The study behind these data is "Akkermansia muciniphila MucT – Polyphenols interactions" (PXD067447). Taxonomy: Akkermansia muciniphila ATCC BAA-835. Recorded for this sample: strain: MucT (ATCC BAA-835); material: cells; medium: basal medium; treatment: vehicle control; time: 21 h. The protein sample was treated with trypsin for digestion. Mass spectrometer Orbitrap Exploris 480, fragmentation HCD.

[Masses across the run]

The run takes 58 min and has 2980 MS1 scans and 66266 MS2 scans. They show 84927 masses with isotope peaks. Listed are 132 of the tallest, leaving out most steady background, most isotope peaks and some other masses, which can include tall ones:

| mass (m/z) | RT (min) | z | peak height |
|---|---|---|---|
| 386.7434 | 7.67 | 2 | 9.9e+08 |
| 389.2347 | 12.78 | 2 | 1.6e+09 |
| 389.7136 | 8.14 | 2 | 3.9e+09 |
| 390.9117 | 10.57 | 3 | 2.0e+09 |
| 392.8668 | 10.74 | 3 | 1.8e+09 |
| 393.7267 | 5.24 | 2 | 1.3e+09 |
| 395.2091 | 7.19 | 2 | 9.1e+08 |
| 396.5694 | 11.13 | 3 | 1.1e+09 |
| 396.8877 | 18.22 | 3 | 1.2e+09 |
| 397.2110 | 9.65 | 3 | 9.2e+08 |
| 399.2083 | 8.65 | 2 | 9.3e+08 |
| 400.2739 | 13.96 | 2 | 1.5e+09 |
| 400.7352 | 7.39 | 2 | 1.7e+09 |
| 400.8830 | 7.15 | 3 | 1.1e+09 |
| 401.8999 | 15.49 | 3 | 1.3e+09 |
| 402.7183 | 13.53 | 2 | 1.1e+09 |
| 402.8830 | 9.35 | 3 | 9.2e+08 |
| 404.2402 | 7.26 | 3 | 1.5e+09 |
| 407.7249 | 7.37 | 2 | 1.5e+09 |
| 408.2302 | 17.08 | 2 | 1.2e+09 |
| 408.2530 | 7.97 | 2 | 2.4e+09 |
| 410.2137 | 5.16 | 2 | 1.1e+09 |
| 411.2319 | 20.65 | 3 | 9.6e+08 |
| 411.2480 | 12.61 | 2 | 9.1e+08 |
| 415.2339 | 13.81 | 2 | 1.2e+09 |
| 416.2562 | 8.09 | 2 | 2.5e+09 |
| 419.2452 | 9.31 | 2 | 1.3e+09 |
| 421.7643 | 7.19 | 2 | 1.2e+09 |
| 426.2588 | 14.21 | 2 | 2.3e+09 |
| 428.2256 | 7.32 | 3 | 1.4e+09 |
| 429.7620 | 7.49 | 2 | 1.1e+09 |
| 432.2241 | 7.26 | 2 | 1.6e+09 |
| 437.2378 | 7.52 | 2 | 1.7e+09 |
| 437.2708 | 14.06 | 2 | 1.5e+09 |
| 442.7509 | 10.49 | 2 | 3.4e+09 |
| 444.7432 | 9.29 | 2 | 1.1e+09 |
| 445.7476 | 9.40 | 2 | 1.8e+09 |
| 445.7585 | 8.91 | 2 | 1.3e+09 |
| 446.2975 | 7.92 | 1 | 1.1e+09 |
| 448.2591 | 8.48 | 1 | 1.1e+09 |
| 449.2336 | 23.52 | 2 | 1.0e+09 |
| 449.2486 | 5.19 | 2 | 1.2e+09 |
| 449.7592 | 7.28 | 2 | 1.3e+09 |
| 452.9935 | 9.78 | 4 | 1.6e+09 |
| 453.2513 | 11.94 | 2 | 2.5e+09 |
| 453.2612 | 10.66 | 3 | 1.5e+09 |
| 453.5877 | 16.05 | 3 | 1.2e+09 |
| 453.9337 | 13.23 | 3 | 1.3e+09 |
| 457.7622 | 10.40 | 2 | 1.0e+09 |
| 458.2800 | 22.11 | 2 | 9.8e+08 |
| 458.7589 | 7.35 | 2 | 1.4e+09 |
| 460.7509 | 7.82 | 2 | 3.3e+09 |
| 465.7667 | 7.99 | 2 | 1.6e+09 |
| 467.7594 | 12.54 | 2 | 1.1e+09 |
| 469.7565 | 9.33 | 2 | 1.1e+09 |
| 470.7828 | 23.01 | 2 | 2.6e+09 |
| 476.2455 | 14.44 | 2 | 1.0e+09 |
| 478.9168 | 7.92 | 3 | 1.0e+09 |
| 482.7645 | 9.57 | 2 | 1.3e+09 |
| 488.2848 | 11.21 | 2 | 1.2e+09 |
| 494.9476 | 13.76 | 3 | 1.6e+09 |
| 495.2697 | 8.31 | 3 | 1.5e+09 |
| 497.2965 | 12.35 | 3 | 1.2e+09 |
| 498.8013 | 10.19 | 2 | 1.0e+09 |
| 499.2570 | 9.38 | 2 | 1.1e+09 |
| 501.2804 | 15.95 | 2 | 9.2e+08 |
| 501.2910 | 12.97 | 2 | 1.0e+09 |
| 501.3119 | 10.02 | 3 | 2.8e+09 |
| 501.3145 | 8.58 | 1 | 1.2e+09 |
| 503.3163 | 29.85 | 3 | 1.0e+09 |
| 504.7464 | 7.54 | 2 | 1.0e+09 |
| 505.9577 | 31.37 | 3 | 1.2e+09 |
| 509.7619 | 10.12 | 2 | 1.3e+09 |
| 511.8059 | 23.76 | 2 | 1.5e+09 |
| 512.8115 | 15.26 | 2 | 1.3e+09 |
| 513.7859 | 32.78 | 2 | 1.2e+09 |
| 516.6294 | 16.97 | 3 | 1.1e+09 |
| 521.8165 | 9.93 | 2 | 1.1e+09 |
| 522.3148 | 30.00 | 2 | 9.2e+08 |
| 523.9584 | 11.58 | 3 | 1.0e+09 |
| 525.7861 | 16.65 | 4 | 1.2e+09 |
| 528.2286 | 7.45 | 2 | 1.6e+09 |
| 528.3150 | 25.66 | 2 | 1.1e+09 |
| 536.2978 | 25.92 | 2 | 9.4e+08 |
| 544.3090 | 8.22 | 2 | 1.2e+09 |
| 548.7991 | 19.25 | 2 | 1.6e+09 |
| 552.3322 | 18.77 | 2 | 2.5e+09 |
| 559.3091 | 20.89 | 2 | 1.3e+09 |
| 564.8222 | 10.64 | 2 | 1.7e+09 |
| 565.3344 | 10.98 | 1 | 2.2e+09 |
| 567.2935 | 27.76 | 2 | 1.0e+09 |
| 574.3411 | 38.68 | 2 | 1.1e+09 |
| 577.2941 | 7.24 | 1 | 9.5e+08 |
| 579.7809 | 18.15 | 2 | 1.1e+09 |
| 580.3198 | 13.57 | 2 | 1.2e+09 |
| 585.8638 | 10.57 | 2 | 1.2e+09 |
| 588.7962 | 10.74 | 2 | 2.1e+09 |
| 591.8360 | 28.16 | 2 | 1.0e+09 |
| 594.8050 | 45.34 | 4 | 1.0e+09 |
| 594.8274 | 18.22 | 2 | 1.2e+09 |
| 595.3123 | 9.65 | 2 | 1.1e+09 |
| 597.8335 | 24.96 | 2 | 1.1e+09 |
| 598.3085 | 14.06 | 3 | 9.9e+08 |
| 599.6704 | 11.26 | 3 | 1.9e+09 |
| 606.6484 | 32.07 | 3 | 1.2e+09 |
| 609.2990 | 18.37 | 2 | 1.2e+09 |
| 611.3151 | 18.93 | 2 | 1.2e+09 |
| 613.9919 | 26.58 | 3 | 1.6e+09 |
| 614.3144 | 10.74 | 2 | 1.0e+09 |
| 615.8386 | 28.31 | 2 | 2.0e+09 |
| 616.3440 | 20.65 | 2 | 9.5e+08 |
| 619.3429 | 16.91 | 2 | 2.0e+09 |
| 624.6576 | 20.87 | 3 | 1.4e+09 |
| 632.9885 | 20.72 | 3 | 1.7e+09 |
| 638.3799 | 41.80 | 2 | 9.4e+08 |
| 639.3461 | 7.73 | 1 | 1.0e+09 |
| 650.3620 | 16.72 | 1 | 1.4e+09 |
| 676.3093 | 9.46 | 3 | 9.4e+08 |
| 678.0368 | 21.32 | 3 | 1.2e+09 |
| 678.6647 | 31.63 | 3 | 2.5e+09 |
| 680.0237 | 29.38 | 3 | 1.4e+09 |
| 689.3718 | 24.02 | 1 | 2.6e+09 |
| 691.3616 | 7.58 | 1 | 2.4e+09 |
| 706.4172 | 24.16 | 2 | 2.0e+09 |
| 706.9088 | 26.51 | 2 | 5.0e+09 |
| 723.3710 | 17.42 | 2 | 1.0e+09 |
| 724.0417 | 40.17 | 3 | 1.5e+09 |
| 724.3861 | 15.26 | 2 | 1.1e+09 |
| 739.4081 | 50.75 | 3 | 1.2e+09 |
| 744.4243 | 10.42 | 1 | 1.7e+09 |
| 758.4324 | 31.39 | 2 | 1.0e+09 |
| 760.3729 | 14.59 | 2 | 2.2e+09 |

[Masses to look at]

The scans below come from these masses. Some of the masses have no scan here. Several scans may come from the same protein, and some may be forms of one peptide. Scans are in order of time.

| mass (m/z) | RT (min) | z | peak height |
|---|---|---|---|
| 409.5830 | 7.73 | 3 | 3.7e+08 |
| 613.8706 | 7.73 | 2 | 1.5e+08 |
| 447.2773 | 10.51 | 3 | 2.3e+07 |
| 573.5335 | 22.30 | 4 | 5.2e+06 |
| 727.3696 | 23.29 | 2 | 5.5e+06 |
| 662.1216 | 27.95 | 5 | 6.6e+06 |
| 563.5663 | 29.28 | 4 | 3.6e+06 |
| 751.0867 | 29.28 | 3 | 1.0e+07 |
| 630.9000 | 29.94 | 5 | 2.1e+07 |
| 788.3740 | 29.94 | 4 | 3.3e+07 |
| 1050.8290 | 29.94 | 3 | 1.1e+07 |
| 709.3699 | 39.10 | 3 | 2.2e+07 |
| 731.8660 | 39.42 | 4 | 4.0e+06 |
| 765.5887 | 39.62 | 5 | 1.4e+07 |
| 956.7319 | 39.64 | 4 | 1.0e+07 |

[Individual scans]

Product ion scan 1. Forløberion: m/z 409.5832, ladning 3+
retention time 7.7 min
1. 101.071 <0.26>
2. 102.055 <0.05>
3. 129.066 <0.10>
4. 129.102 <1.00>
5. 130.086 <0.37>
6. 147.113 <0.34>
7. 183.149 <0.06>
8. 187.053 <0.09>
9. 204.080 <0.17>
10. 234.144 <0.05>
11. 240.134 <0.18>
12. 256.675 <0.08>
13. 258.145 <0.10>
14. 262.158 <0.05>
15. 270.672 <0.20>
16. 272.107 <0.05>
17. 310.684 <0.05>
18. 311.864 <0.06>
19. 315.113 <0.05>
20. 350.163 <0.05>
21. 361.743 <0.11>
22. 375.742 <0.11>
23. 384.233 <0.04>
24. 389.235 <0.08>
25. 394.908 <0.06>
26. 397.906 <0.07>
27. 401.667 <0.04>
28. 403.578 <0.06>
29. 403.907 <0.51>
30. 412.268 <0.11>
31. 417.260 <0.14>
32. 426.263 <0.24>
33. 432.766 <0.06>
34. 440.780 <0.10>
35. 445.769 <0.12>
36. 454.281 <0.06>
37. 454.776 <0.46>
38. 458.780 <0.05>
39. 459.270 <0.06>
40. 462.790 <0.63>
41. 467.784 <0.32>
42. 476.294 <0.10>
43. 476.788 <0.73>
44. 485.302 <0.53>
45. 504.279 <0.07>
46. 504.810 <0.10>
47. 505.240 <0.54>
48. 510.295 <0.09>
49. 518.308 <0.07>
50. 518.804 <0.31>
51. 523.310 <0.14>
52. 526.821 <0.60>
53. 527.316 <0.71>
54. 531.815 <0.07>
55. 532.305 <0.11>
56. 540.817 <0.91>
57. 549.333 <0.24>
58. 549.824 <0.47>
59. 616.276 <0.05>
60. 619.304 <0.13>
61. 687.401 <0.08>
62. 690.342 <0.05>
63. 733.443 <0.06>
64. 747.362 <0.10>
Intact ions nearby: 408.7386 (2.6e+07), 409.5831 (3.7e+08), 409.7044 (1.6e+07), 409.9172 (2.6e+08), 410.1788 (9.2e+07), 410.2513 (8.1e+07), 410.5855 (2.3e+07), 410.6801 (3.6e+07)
Matched peaks:
- y1, 147.113
- y6, 687.401
- b3, 384.233
- b4^2, 270.672
- b6^2, 375.742
- b7^2, 426.263
- b8^2, 476.788
- b9^2, 540.817
- y1-H2O, 129.102
- y1-NH3, 130.086
- y2-NH3, 258.145
- b4-NH3, 523.310
- b4-NH3^2, 262.158
- b5-NH3^2, 310.684
- b6-NH3, 733.443
- b7-H2O^2, 417.260
- b8-H2O^2, 467.784
- b9-H2O^2, 531.815
- b9-NH3^2, 532.305
- prec-H2O^3, 403.578
- prec-NH3^3, 403.907
- Q immonium, 101.071
Peptide call: RLNRPITTQK, probability 0.99
Protein: alpha-L-fucosidase (Amuc_0392, B2UNB9)
Probably co-isolated: AGADTVER [z=2] - b2 129.066, y4 504.279, y5 619.304, y6 690.342, y7 747.362

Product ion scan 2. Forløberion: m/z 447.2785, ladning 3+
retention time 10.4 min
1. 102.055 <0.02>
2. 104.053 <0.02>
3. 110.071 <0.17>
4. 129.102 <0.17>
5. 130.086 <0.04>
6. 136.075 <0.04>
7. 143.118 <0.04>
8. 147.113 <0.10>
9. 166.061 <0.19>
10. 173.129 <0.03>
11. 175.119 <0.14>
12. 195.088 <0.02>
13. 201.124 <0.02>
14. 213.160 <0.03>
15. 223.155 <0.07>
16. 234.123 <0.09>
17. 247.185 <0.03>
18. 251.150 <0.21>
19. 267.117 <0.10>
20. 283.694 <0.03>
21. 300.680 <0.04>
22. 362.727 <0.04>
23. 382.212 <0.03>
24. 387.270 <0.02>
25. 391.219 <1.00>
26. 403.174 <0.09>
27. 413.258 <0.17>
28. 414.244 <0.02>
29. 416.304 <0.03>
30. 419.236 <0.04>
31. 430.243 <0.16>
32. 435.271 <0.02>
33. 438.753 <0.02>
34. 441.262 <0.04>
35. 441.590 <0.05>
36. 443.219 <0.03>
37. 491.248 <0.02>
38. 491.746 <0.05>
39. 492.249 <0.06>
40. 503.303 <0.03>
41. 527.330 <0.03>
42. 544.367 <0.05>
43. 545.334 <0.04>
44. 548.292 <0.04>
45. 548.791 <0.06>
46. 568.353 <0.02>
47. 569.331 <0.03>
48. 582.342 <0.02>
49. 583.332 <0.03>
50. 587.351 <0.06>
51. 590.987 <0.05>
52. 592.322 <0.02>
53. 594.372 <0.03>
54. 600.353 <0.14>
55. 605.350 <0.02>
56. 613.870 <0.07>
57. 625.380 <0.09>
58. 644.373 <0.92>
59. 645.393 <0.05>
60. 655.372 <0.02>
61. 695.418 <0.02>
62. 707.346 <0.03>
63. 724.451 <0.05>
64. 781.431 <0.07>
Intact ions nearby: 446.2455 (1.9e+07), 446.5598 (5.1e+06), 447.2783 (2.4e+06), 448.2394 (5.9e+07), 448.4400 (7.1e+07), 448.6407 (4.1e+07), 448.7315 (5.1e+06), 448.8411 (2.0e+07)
Matched peaks:
- y1, 175.119
- y3, 416.304
- y10^2, 613.870
- b5, 594.372
- b6, 695.418
- y4-NH3, 527.330
- y10-NH3^2, 605.350
Peptide call: LNRPITTQKLR, probability 0.90
Protein: alpha-L-fucosidase (Amuc_0392, B2UNB9)
Probably co-isolated: IHGAEIVR [z=2] - b2 251.150, y3 387.270, y5 587.351, y6 644.373, y7 781.431

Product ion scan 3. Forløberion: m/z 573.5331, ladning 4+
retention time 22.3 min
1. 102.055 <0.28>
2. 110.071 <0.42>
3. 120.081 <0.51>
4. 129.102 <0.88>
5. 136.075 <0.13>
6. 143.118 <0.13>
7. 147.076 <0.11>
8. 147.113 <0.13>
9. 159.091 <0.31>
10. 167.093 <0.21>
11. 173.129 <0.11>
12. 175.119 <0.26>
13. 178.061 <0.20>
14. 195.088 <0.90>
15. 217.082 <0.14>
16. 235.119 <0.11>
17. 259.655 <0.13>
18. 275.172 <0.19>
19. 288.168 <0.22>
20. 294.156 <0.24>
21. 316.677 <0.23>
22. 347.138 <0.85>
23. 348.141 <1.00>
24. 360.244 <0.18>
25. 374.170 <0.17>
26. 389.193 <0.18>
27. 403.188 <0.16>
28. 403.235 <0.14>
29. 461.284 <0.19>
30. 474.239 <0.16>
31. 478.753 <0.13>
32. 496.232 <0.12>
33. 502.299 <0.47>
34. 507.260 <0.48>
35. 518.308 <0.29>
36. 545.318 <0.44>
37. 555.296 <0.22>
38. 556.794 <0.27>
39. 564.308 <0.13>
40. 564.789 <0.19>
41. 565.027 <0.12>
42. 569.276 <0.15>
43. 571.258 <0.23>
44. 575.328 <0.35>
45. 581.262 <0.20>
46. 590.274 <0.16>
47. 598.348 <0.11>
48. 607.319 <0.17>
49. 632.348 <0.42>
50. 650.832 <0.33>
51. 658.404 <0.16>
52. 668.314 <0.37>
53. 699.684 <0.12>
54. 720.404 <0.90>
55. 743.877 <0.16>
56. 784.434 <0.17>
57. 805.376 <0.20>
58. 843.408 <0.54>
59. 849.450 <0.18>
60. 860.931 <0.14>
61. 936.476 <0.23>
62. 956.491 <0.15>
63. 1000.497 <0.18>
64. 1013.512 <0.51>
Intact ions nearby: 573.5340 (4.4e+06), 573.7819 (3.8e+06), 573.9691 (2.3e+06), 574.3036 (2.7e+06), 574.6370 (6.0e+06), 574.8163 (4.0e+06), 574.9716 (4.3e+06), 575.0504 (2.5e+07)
Matched peaks:
- y1, 175.119
- y4, 461.284
- y5, 518.308
- y5^2, 259.655
- y6, 575.328
- y6^2, 288.168
- y7, 632.348
- y7^2, 316.677
- y10, 843.408
- y11, 956.491
- y11^2, 478.753
- y12, 1013.512
- y12^2, 507.260
- y13^2, 556.794
- y14^2, 607.319
- y15^2, 650.832
- y16^2, 743.877
- y18^2, 860.931
- y21^3, 699.684
- b2, 195.088
- b3, 294.156
- b5, 571.258
- b6, 668.314
- b7, 805.376
- b7^2, 403.188
- b8^2, 496.232
- b10^2, 590.274
- b10-H2O^2, 581.262
- a2, 167.093
- prec-NH3^4, 569.276
- int. PH, 235.119
- int. VNYP, 474.239
- H immonium, 110.071
- Y immonium, 136.075
- W immonium, 159.091
Peptide call: GHVNYPHWSTVGLN[-17.0265]GGGGGTGKR, probability 0.70 / another sequence or form, probability 0.30
Protein: alpha-L-fucosidase (Amuc_0392, B2UNB9), if the peptide is right

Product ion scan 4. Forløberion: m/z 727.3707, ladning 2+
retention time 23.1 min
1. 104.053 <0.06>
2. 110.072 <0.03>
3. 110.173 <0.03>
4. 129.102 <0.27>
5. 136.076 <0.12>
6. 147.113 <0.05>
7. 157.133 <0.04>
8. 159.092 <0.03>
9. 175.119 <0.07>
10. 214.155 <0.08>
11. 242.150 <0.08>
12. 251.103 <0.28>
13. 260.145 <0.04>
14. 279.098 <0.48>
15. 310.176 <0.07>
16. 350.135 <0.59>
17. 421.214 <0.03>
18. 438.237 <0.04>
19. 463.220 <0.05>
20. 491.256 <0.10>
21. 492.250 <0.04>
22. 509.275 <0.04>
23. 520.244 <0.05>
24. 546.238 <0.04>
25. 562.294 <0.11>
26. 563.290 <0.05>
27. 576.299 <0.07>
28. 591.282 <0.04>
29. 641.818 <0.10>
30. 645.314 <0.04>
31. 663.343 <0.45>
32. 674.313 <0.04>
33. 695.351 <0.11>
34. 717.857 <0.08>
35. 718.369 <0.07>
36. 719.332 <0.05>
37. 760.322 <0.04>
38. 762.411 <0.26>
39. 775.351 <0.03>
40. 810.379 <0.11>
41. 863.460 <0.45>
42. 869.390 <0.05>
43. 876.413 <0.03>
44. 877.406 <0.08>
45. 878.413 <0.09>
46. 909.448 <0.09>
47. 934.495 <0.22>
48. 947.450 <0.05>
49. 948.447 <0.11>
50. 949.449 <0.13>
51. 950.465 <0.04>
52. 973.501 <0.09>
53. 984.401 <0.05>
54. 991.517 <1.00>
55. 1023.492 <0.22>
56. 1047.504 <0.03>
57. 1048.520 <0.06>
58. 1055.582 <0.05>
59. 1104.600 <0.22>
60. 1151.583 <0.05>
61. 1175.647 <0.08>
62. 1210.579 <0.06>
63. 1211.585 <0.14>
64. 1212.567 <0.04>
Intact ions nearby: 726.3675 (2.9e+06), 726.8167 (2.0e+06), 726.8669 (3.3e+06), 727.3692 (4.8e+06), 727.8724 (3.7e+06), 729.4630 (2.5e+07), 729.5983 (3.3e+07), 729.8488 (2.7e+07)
Matched peaks:
- y1, 175.119
- y4, 491.256
- y5, 562.294
- y6, 663.343
- y7, 762.411
- y8, 863.460
- y9, 934.495
- y10, 991.517
- y11, 1104.600
- y12, 1175.647
- b2, 279.098
- b3, 350.135
- b4, 463.220
- b5, 520.244
- b6, 591.282
- y10-H2O, 973.501
- b7-H2O, 674.313
- a2, 251.103
- prec-H2O^2, 718.369
- int. ALG, 242.150
- Y immonium, 136.076
Peptide call: DYALGATVTASQTR, probability 0.99
Protein: alpha-L-fucosidase (Amuc_0392, B2UNB9)

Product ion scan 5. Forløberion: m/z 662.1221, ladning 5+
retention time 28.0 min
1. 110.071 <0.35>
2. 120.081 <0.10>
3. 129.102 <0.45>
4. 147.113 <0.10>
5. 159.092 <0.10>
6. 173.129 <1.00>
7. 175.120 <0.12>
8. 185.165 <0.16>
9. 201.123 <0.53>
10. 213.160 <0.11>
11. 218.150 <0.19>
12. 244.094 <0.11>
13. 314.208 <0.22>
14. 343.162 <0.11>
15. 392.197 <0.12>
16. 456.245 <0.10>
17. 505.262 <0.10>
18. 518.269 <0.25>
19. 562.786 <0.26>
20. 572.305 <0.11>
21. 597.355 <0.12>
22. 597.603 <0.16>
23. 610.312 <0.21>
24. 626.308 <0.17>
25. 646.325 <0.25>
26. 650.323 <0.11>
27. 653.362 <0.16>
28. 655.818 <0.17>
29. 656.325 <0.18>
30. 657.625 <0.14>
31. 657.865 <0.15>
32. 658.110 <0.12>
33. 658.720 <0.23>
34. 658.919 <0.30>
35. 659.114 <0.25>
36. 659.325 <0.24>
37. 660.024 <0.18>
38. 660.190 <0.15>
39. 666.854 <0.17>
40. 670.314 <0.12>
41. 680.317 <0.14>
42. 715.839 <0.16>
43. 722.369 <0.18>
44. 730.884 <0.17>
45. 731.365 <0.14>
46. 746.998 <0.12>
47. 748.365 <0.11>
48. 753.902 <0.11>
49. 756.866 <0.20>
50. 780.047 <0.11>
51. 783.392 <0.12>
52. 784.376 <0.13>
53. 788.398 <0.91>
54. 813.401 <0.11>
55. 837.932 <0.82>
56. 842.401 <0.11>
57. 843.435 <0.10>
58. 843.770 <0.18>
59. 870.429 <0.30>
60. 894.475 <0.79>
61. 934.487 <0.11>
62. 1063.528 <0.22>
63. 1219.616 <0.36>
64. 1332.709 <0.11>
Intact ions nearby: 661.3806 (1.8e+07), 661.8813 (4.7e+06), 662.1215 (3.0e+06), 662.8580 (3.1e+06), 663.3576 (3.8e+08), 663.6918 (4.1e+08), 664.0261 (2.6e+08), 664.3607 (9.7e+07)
Matched peaks:
- y1, 175.120
- y5, 518.269
- y6, 646.325
- y7, 783.392
- y7^2, 392.197
- y11^2, 680.317
- y12^2, 715.839
- y13^2, 784.376
- b9^2, 505.262
- b12^2, 655.818
- b14^2, 756.866
- b15^2, 813.401
- b16^2, 870.429
- b17^3, 626.308
- b21^3, 780.047
- b14-NH3^2, 748.365
- prec-NH3^5, 658.720
- int. GGE, 244.094
- H immonium, 110.071
- F immonium, 120.081
- W immonium, 159.092
- b12^2 iso1, 656.325
- prec-NH3^5 iso1, 658.919
- prec-NH3^5 iso2, 659.114
Peptide call: RGGERWVPAEGDTTINHAGWFWHQGQASR, probability 0.90
Protein: alpha-L-fucosidase (Amuc_0392, B2UNB9)

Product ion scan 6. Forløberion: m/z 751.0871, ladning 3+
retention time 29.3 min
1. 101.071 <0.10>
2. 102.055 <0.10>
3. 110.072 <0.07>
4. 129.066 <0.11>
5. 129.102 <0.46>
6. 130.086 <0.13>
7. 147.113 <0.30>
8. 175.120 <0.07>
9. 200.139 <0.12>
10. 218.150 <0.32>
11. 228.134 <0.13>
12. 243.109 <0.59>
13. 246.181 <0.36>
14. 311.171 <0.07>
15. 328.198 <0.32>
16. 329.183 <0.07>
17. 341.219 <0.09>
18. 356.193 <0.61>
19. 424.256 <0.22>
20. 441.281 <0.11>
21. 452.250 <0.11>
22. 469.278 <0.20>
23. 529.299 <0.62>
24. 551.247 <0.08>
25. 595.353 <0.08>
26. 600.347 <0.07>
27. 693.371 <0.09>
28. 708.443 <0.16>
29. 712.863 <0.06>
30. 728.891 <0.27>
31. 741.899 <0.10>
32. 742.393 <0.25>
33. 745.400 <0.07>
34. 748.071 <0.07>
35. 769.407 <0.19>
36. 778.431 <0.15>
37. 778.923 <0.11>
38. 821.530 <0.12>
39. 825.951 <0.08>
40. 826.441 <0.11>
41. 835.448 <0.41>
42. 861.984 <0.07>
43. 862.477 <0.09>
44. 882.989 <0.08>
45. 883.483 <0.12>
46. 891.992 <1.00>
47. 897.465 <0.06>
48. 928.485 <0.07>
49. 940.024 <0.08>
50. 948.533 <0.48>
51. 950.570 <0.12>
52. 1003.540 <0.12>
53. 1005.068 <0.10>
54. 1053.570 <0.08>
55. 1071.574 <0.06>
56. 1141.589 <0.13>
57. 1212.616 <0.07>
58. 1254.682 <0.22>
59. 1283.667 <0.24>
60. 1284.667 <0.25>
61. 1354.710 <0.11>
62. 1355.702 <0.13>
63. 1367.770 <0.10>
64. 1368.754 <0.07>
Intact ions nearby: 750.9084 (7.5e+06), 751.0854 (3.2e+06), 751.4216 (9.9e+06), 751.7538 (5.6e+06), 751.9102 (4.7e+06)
Matched peaks:
- y1, 147.113
- y2, 246.181
- y5, 529.299
- y10, 1071.574
- y11^2, 600.347
- y13^2, 693.371
- y14^2, 728.891
- y15^2, 778.431
- y16^2, 835.448
- y17^2, 891.992
- y18^2, 948.533
- y19^2, 1005.068
- b2, 129.066
- b3, 243.109
- b4, 356.193
- b5, 469.278
- b17^2, 861.984
- b20^2, 1003.540
- y1-H2O, 129.102
- y1-NH3, 130.086
- y10-H2O, 1053.570
- y16-H2O^2, 826.441
- y17-H2O^2, 882.989
- y17-NH3^2, 883.483
- y18-NH3^2, 940.024
- b5-NH3, 452.250
- a2, 101.071
- a4, 328.198
- a5, 441.281
- int. NL-CO, 200.139
- int. NL, 228.134
- int. NLI, 341.219
Peptide call: GANLILNVAADKTGRLDPADVK, probability 0.99
Protein: alpha-L-fucosidase (Amuc_0392, B2UNB9)
Probably co-isolated: PRDIIILECTEAK [z=2] - y2 218.150, y5 551.247, b5 595.353, b6 708.443, b7 821.530, b8 950.570, b11 1283.667, b12 1354.710

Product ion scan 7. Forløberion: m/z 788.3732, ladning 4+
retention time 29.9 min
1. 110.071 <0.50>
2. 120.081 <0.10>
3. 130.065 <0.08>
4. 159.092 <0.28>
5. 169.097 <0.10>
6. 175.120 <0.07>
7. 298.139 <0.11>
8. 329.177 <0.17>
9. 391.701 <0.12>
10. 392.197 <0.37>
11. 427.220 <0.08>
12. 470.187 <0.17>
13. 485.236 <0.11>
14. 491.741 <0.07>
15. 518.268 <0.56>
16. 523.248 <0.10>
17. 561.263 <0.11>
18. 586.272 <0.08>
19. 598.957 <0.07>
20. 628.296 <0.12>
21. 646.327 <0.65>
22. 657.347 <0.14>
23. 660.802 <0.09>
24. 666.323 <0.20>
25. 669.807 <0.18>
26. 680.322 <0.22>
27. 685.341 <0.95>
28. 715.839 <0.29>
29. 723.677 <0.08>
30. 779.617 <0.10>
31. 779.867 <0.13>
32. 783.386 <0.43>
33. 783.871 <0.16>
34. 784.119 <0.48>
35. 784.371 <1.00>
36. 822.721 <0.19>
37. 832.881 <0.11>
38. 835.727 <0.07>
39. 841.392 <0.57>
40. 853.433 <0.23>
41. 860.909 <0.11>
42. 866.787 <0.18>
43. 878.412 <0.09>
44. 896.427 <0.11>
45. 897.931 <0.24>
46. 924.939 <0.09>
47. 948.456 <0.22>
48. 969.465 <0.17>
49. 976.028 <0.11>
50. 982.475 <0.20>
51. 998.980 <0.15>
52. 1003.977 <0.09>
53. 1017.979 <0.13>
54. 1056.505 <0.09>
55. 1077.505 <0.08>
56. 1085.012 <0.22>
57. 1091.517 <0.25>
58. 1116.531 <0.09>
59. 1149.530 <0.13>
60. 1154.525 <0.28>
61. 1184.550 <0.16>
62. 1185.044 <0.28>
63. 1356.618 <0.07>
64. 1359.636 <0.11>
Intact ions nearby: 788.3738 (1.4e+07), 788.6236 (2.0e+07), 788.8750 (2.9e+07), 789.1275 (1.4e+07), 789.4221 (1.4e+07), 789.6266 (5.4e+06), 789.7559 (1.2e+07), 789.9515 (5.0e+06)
Relative to scan 5, this peptide measures about 156.11 Da lighter. Shared peaks include scan 5's y1, y5, y6, y7, y7^2, y11^2, y12^2 and y13^2.
Matched peaks:
- y1, 175.120
- y5, 518.268
- y6, 646.327
- y7, 783.386
- y7^2, 392.197
- y8, 969.465
- y8^2, 485.236
- y9, 1116.531
- y11, 1359.636
- y11^2, 680.322
- y12^2, 715.839
- y13^2, 784.371
- y13^3, 523.248
- y14^2, 841.392
- y14^3, 561.263
- y15^2, 897.931
- y15^3, 598.957
- y16^2, 948.456
- y17^2, 998.980
- y17^3, 666.323
- y18^2, 1056.505
- y19^2, 1085.012
- y19^3, 723.677
- y20^2, 1149.530
- y21^2, 1185.044
- y22^3, 822.721
- b5, 586.272
- b6, 685.341
- b7^2, 391.701
- b8, 853.433
- b8^2, 427.220
- b9, 982.475
- b9^2, 491.741
- b11, 1154.525
- b12^2, 628.296
- b13, 1356.618
- b16^2, 860.909
- b17^2, 896.427
- b18^2, 924.939
- b19^2, 1017.979
- b20^2, 1091.517
- b21^2, 1184.550
- b22^3, 835.727
- b23^3, 878.412
- y14-NH3^2, 832.881
- b13-H2O^2, 669.807
- a6, 657.347
- prec-H2O^4, 783.871
- prec-NH3^4, 784.119
- int. PA, 169.097
- int. PAE, 298.139
- int. PAEGD, 470.187
- H immonium, 110.071
- F immonium, 120.081
- W immonium, 159.092
Peptide call: GGERWVPAEGDTTINHAGWFWHQGQASR, probability 0.99
Protein: alpha-L-fucosidase (Amuc_0392, B2UNB9)

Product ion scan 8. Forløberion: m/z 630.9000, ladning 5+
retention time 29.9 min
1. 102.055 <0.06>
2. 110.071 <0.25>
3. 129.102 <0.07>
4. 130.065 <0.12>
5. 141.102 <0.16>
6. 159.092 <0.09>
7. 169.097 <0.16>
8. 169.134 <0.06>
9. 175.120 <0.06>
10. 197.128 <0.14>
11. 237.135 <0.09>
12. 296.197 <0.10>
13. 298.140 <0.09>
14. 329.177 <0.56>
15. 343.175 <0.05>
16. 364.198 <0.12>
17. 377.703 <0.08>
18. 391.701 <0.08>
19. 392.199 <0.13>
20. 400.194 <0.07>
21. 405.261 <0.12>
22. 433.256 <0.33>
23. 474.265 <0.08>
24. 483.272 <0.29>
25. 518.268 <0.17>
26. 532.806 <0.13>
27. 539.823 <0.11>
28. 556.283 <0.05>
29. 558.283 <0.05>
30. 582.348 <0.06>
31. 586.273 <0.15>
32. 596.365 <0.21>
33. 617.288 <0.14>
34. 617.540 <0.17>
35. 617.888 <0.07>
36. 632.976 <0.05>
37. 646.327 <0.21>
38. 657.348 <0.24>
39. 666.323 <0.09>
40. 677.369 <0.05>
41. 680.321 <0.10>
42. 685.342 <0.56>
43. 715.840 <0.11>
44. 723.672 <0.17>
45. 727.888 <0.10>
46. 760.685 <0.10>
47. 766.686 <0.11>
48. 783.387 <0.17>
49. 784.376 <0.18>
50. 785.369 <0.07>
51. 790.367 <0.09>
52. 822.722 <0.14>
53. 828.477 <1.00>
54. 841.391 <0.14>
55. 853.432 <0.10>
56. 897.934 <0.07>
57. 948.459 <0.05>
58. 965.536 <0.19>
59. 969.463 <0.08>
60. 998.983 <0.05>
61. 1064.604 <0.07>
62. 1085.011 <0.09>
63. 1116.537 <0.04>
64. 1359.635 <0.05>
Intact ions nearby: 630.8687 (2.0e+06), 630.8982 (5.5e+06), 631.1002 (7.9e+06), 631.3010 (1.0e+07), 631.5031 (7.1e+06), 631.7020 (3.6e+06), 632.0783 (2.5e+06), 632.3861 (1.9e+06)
Same neutral mass as scan 7, in a different charge state and at about the same time. Shared peaks include that scan's y14^2, y15^2, y16^2, y17^2, y17^3, y19^2, y19^3 and y22^3.
Matched peaks:
- y1, 175.120
- y5, 518.268
- y6, 646.327
- y7, 783.387
- y7^2, 392.199
- y8, 969.463
- y9, 1116.537
- y11, 1359.635
- y11^2, 680.321
- y12^2, 715.840
- y13^2, 784.376
- y14^2, 841.391
- y15^2, 897.934
- y16^2, 948.459
- y17^2, 998.983
- y17^3, 666.323
- y19^2, 1085.011
- y19^3, 723.672
- y20^3, 766.686
- y21^3, 790.367
- y22^3, 822.722
- b4, 400.194
- b5, 586.273
- b6, 685.342
- b6^2, 343.175
- b7^2, 391.701
- b8, 853.432
- a5, 558.283
- a6, 657.348
- int. PA-CO, 141.102
- int. PA, 169.097
- int. VP-CO, 169.134
- int. VP, 197.128
- int. PAE, 298.140
- E immonium, 102.055
- H immonium, 110.071
- W immonium, 159.092
Peptide call: GGERWVPAEGDTTINHAGWFWHQGQASR, probability 0.99
Protein: alpha-L-fucosidase (Amuc_0392, B2UNB9)

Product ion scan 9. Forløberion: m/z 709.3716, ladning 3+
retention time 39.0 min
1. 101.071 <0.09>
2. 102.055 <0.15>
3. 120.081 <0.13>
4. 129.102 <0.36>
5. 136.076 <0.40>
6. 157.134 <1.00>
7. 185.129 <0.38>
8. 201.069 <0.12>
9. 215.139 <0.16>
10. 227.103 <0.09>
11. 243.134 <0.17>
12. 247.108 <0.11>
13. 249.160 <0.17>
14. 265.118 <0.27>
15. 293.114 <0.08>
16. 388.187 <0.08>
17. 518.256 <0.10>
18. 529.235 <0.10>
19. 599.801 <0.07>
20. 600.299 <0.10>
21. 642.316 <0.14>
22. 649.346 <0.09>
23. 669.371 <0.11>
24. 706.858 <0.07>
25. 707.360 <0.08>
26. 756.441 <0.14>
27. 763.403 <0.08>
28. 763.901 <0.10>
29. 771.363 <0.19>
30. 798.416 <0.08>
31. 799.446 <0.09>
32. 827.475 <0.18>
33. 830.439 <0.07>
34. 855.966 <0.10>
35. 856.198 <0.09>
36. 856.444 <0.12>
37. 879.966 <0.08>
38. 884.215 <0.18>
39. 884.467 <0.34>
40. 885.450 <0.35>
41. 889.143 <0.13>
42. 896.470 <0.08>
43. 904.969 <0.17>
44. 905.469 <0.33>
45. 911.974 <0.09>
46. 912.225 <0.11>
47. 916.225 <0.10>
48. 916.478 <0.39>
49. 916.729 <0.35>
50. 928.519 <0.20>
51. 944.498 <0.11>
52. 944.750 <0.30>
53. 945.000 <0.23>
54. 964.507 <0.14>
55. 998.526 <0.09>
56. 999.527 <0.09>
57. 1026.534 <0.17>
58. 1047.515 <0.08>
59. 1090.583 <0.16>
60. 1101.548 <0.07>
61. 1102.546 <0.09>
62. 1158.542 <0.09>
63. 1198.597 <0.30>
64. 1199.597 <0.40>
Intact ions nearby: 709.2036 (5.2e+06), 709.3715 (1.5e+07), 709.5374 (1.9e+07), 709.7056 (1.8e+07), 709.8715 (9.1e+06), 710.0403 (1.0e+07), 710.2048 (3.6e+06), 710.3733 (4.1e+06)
Matched peaks:
- y5, 669.371
- y6, 798.416
- y7, 885.450
- y8, 998.526
- y9, 1101.548
- y10, 1198.597
- y10^2, 599.801
- b7, 756.441
- b8, 827.475
- b9, 928.519
- Q immonium, 101.071
- E immonium, 102.055
- F immonium, 120.081
- y10^2 iso1, 600.299
- y8 iso1, 999.527
- y9 iso1, 1102.546
- y10 iso1, 1199.597
Peptide call: LRITGSQATPCISEFSLFR, probability 0.90
Protein: alpha-L-fucosidase (Amuc_0392, B2UNB9)

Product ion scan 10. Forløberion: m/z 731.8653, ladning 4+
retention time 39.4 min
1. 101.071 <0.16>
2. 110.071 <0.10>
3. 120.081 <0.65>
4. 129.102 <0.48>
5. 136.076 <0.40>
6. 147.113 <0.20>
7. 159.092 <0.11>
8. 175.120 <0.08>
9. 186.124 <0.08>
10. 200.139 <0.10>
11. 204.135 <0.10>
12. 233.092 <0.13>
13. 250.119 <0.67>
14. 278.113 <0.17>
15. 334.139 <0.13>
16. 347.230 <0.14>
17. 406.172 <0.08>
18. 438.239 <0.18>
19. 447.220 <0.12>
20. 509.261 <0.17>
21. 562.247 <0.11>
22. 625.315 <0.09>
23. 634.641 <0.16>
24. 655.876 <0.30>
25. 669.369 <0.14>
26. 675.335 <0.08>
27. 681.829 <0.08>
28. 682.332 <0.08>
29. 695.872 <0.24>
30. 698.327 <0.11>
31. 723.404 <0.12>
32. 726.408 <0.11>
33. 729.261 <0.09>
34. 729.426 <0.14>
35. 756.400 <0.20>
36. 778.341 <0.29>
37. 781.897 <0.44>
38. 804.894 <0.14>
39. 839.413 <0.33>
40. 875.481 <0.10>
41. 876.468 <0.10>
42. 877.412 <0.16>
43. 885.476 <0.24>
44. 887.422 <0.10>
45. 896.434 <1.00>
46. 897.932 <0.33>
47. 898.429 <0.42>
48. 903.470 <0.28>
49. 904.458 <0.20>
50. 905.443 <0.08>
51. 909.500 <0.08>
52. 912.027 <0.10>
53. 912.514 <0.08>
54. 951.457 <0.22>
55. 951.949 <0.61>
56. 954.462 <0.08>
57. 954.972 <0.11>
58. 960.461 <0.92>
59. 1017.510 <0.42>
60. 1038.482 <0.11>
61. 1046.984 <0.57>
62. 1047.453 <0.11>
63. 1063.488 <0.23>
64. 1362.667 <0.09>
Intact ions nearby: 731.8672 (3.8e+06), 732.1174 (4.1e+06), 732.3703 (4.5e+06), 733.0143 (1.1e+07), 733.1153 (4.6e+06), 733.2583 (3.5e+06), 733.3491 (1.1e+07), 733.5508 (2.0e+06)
Matched peaks:
- y1, 147.113
- y2, 204.135
- y4, 447.220
- y5, 562.247
- y6, 675.335
- y7, 778.341
- y8, 877.412
- y9, 1063.488
- y12^2, 681.829
- y14^2, 804.894
- y16^2, 897.932
- y17^2, 954.462
- b6, 669.369
- b7, 756.400
- b8, 903.470
- b9, 1017.510
- b9^2, 509.261
- b14^2, 781.897
- y1-H2O, 129.102
- y2-H2O, 186.124
- int. DAF, 334.139
- Q immonium, 101.071
- F immonium, 120.081
- W immonium, 159.092
- y12^2 iso1, 682.332
- y16^2 iso1, 898.429
- y17^2 iso1, 954.972
Peptide call: LGQRVDSFNIDAFVNGKWVCIDNEGK, probability 0.99
Protein: alpha-L-fucosidase (Amuc_0392, B2UNB9)

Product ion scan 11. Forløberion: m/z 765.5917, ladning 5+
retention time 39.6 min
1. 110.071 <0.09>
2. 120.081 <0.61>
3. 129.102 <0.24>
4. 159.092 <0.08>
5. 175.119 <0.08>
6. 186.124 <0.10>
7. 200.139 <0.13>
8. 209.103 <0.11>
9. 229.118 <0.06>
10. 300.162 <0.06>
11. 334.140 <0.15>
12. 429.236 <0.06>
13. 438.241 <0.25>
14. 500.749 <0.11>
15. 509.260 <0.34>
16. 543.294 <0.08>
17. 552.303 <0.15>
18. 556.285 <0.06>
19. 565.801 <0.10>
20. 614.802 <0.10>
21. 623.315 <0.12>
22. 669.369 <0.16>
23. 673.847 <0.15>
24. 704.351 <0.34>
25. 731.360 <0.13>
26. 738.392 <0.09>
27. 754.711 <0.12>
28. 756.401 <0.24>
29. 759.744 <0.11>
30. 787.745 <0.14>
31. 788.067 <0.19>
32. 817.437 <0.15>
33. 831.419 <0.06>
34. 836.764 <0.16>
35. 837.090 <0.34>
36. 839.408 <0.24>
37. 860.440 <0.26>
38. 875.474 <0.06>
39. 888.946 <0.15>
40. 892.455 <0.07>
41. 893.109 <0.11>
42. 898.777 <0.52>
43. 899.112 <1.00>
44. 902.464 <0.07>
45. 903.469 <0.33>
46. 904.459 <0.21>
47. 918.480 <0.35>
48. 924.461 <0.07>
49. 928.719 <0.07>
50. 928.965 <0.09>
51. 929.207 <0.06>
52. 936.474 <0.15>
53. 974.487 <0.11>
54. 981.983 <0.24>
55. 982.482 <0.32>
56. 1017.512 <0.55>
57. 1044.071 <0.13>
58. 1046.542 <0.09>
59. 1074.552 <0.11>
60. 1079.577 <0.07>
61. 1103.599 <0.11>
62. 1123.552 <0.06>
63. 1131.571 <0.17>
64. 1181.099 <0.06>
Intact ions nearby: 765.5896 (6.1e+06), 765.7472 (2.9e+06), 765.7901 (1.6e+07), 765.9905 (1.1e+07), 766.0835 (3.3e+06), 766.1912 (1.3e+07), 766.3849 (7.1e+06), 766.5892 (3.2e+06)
Relative to scan 10, this peptide measures about 899.49 Da heavier. The peaks in common include that scan's b6, b7, b8, b9 and b9^2. Shifted by that mass, divided by the ion's charge: that scan's y12^2 to 1131.571 (y20^2 here).
Matched peaks:
- y1, 175.119
- y6, 704.351
- y7, 817.437
- y8, 918.480
- y10, 1103.599
- y10^2, 552.303
- y12^2, 673.847
- y13^2, 731.360
- y15^2, 839.408
- y16^2, 888.946
- y17^2, 981.983
- y20^2, 1131.571
- y20^3, 754.711
- y21^2, 1181.099
- y22^3, 836.764
- y23^3, 860.440
- y24^3, 898.777
- y25^3, 936.474
- y26^3, 974.487
- b6, 669.369
- b7, 756.401
- b8, 903.469
- b9, 1017.512
- b9^2, 509.260
- b10^2, 565.801
- b11^2, 623.315
- y10-H2O^2, 543.294
- b4-NH3, 438.241
- b7-H2O, 738.392
- b9-NH3^2, 500.749
- b11-NH3^2, 614.802
- a8, 875.474
- int. GK, 186.124
- int. ID, 229.118
- int. DAF, 334.140
- F immonium, 120.081
- W immonium, 159.092
- y24^3 iso1, 899.112
- y17^2 iso1, 982.482
Peptide call: LGQRVDSFNIDAFVNGKWVCIDNEGKTIGNQVMR, probability 0.90
Protein: alpha-L-fucosidase (Amuc_0392, B2UNB9)

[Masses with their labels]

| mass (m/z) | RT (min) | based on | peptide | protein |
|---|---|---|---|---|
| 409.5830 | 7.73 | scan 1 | RLNRPITTQK | alpha-L-fucosidase (B2UNB9) |
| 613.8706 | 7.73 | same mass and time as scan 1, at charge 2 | RLNRPITTQK | alpha-L-fucosidase (B2UNB9) |
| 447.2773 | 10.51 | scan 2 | LNRPITTQKLR | alpha-L-fucosidase (B2UNB9) |
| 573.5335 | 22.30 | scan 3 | GHVNYPHWSTVGLN[-17.0265]GGGGGTGKR (uncertain) | alpha-L-fucosidase (B2UNB9), if the peptide is right |
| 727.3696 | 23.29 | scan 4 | DYALGATVTASQTR | alpha-L-fucosidase (B2UNB9) |
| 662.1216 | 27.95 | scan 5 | RGGERWVPAEGDTTINHAGWFWHQGQASR | alpha-L-fucosidase (B2UNB9) |
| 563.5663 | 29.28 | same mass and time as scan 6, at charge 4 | GANLILNVAADKTGRLDPADVK | alpha-L-fucosidase (B2UNB9) |
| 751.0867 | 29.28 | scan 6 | GANLILNVAADKTGRLDPADVK | alpha-L-fucosidase (B2UNB9) |
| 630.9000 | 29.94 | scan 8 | GGERWVPAEGDTTINHAGWFWHQGQASR | alpha-L-fucosidase (B2UNB9) |
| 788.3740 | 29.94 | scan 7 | GGERWVPAEGDTTINHAGWFWHQGQASR | alpha-L-fucosidase (B2UNB9) |
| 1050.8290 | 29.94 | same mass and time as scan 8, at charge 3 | GGERWVPAEGDTTINHAGWFWHQGQASR | alpha-L-fucosidase (B2UNB9) |
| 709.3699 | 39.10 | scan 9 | LRITGSQATPCISEFSLFR | alpha-L-fucosidase (B2UNB9) |
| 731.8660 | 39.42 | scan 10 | LGQRVDSFNIDAFVNGKWVCIDNEGK | alpha-L-fucosidase (B2UNB9) |
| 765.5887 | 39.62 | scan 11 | LGQRVDSFNIDAFVNGKWVCIDNEGKTIGNQVMR | alpha-L-fucosidase (B2UNB9) |
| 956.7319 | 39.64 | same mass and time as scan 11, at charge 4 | LGQRVDSFNIDAFVNGKWVCIDNEGKTIGNQVMR | alpha-L-fucosidase (B2UNB9) |

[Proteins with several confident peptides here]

- Scans 1, 2, 4, 5, 6, 7, 8, 9, 10 and 11: 9 peptides of alpha-L-fucosidase (Amuc_0392, B2UNB9). These scans cover residues 284-312, 330-351, 367-380 and 432-496 of its 709 residues. Scan 3 may belong here too.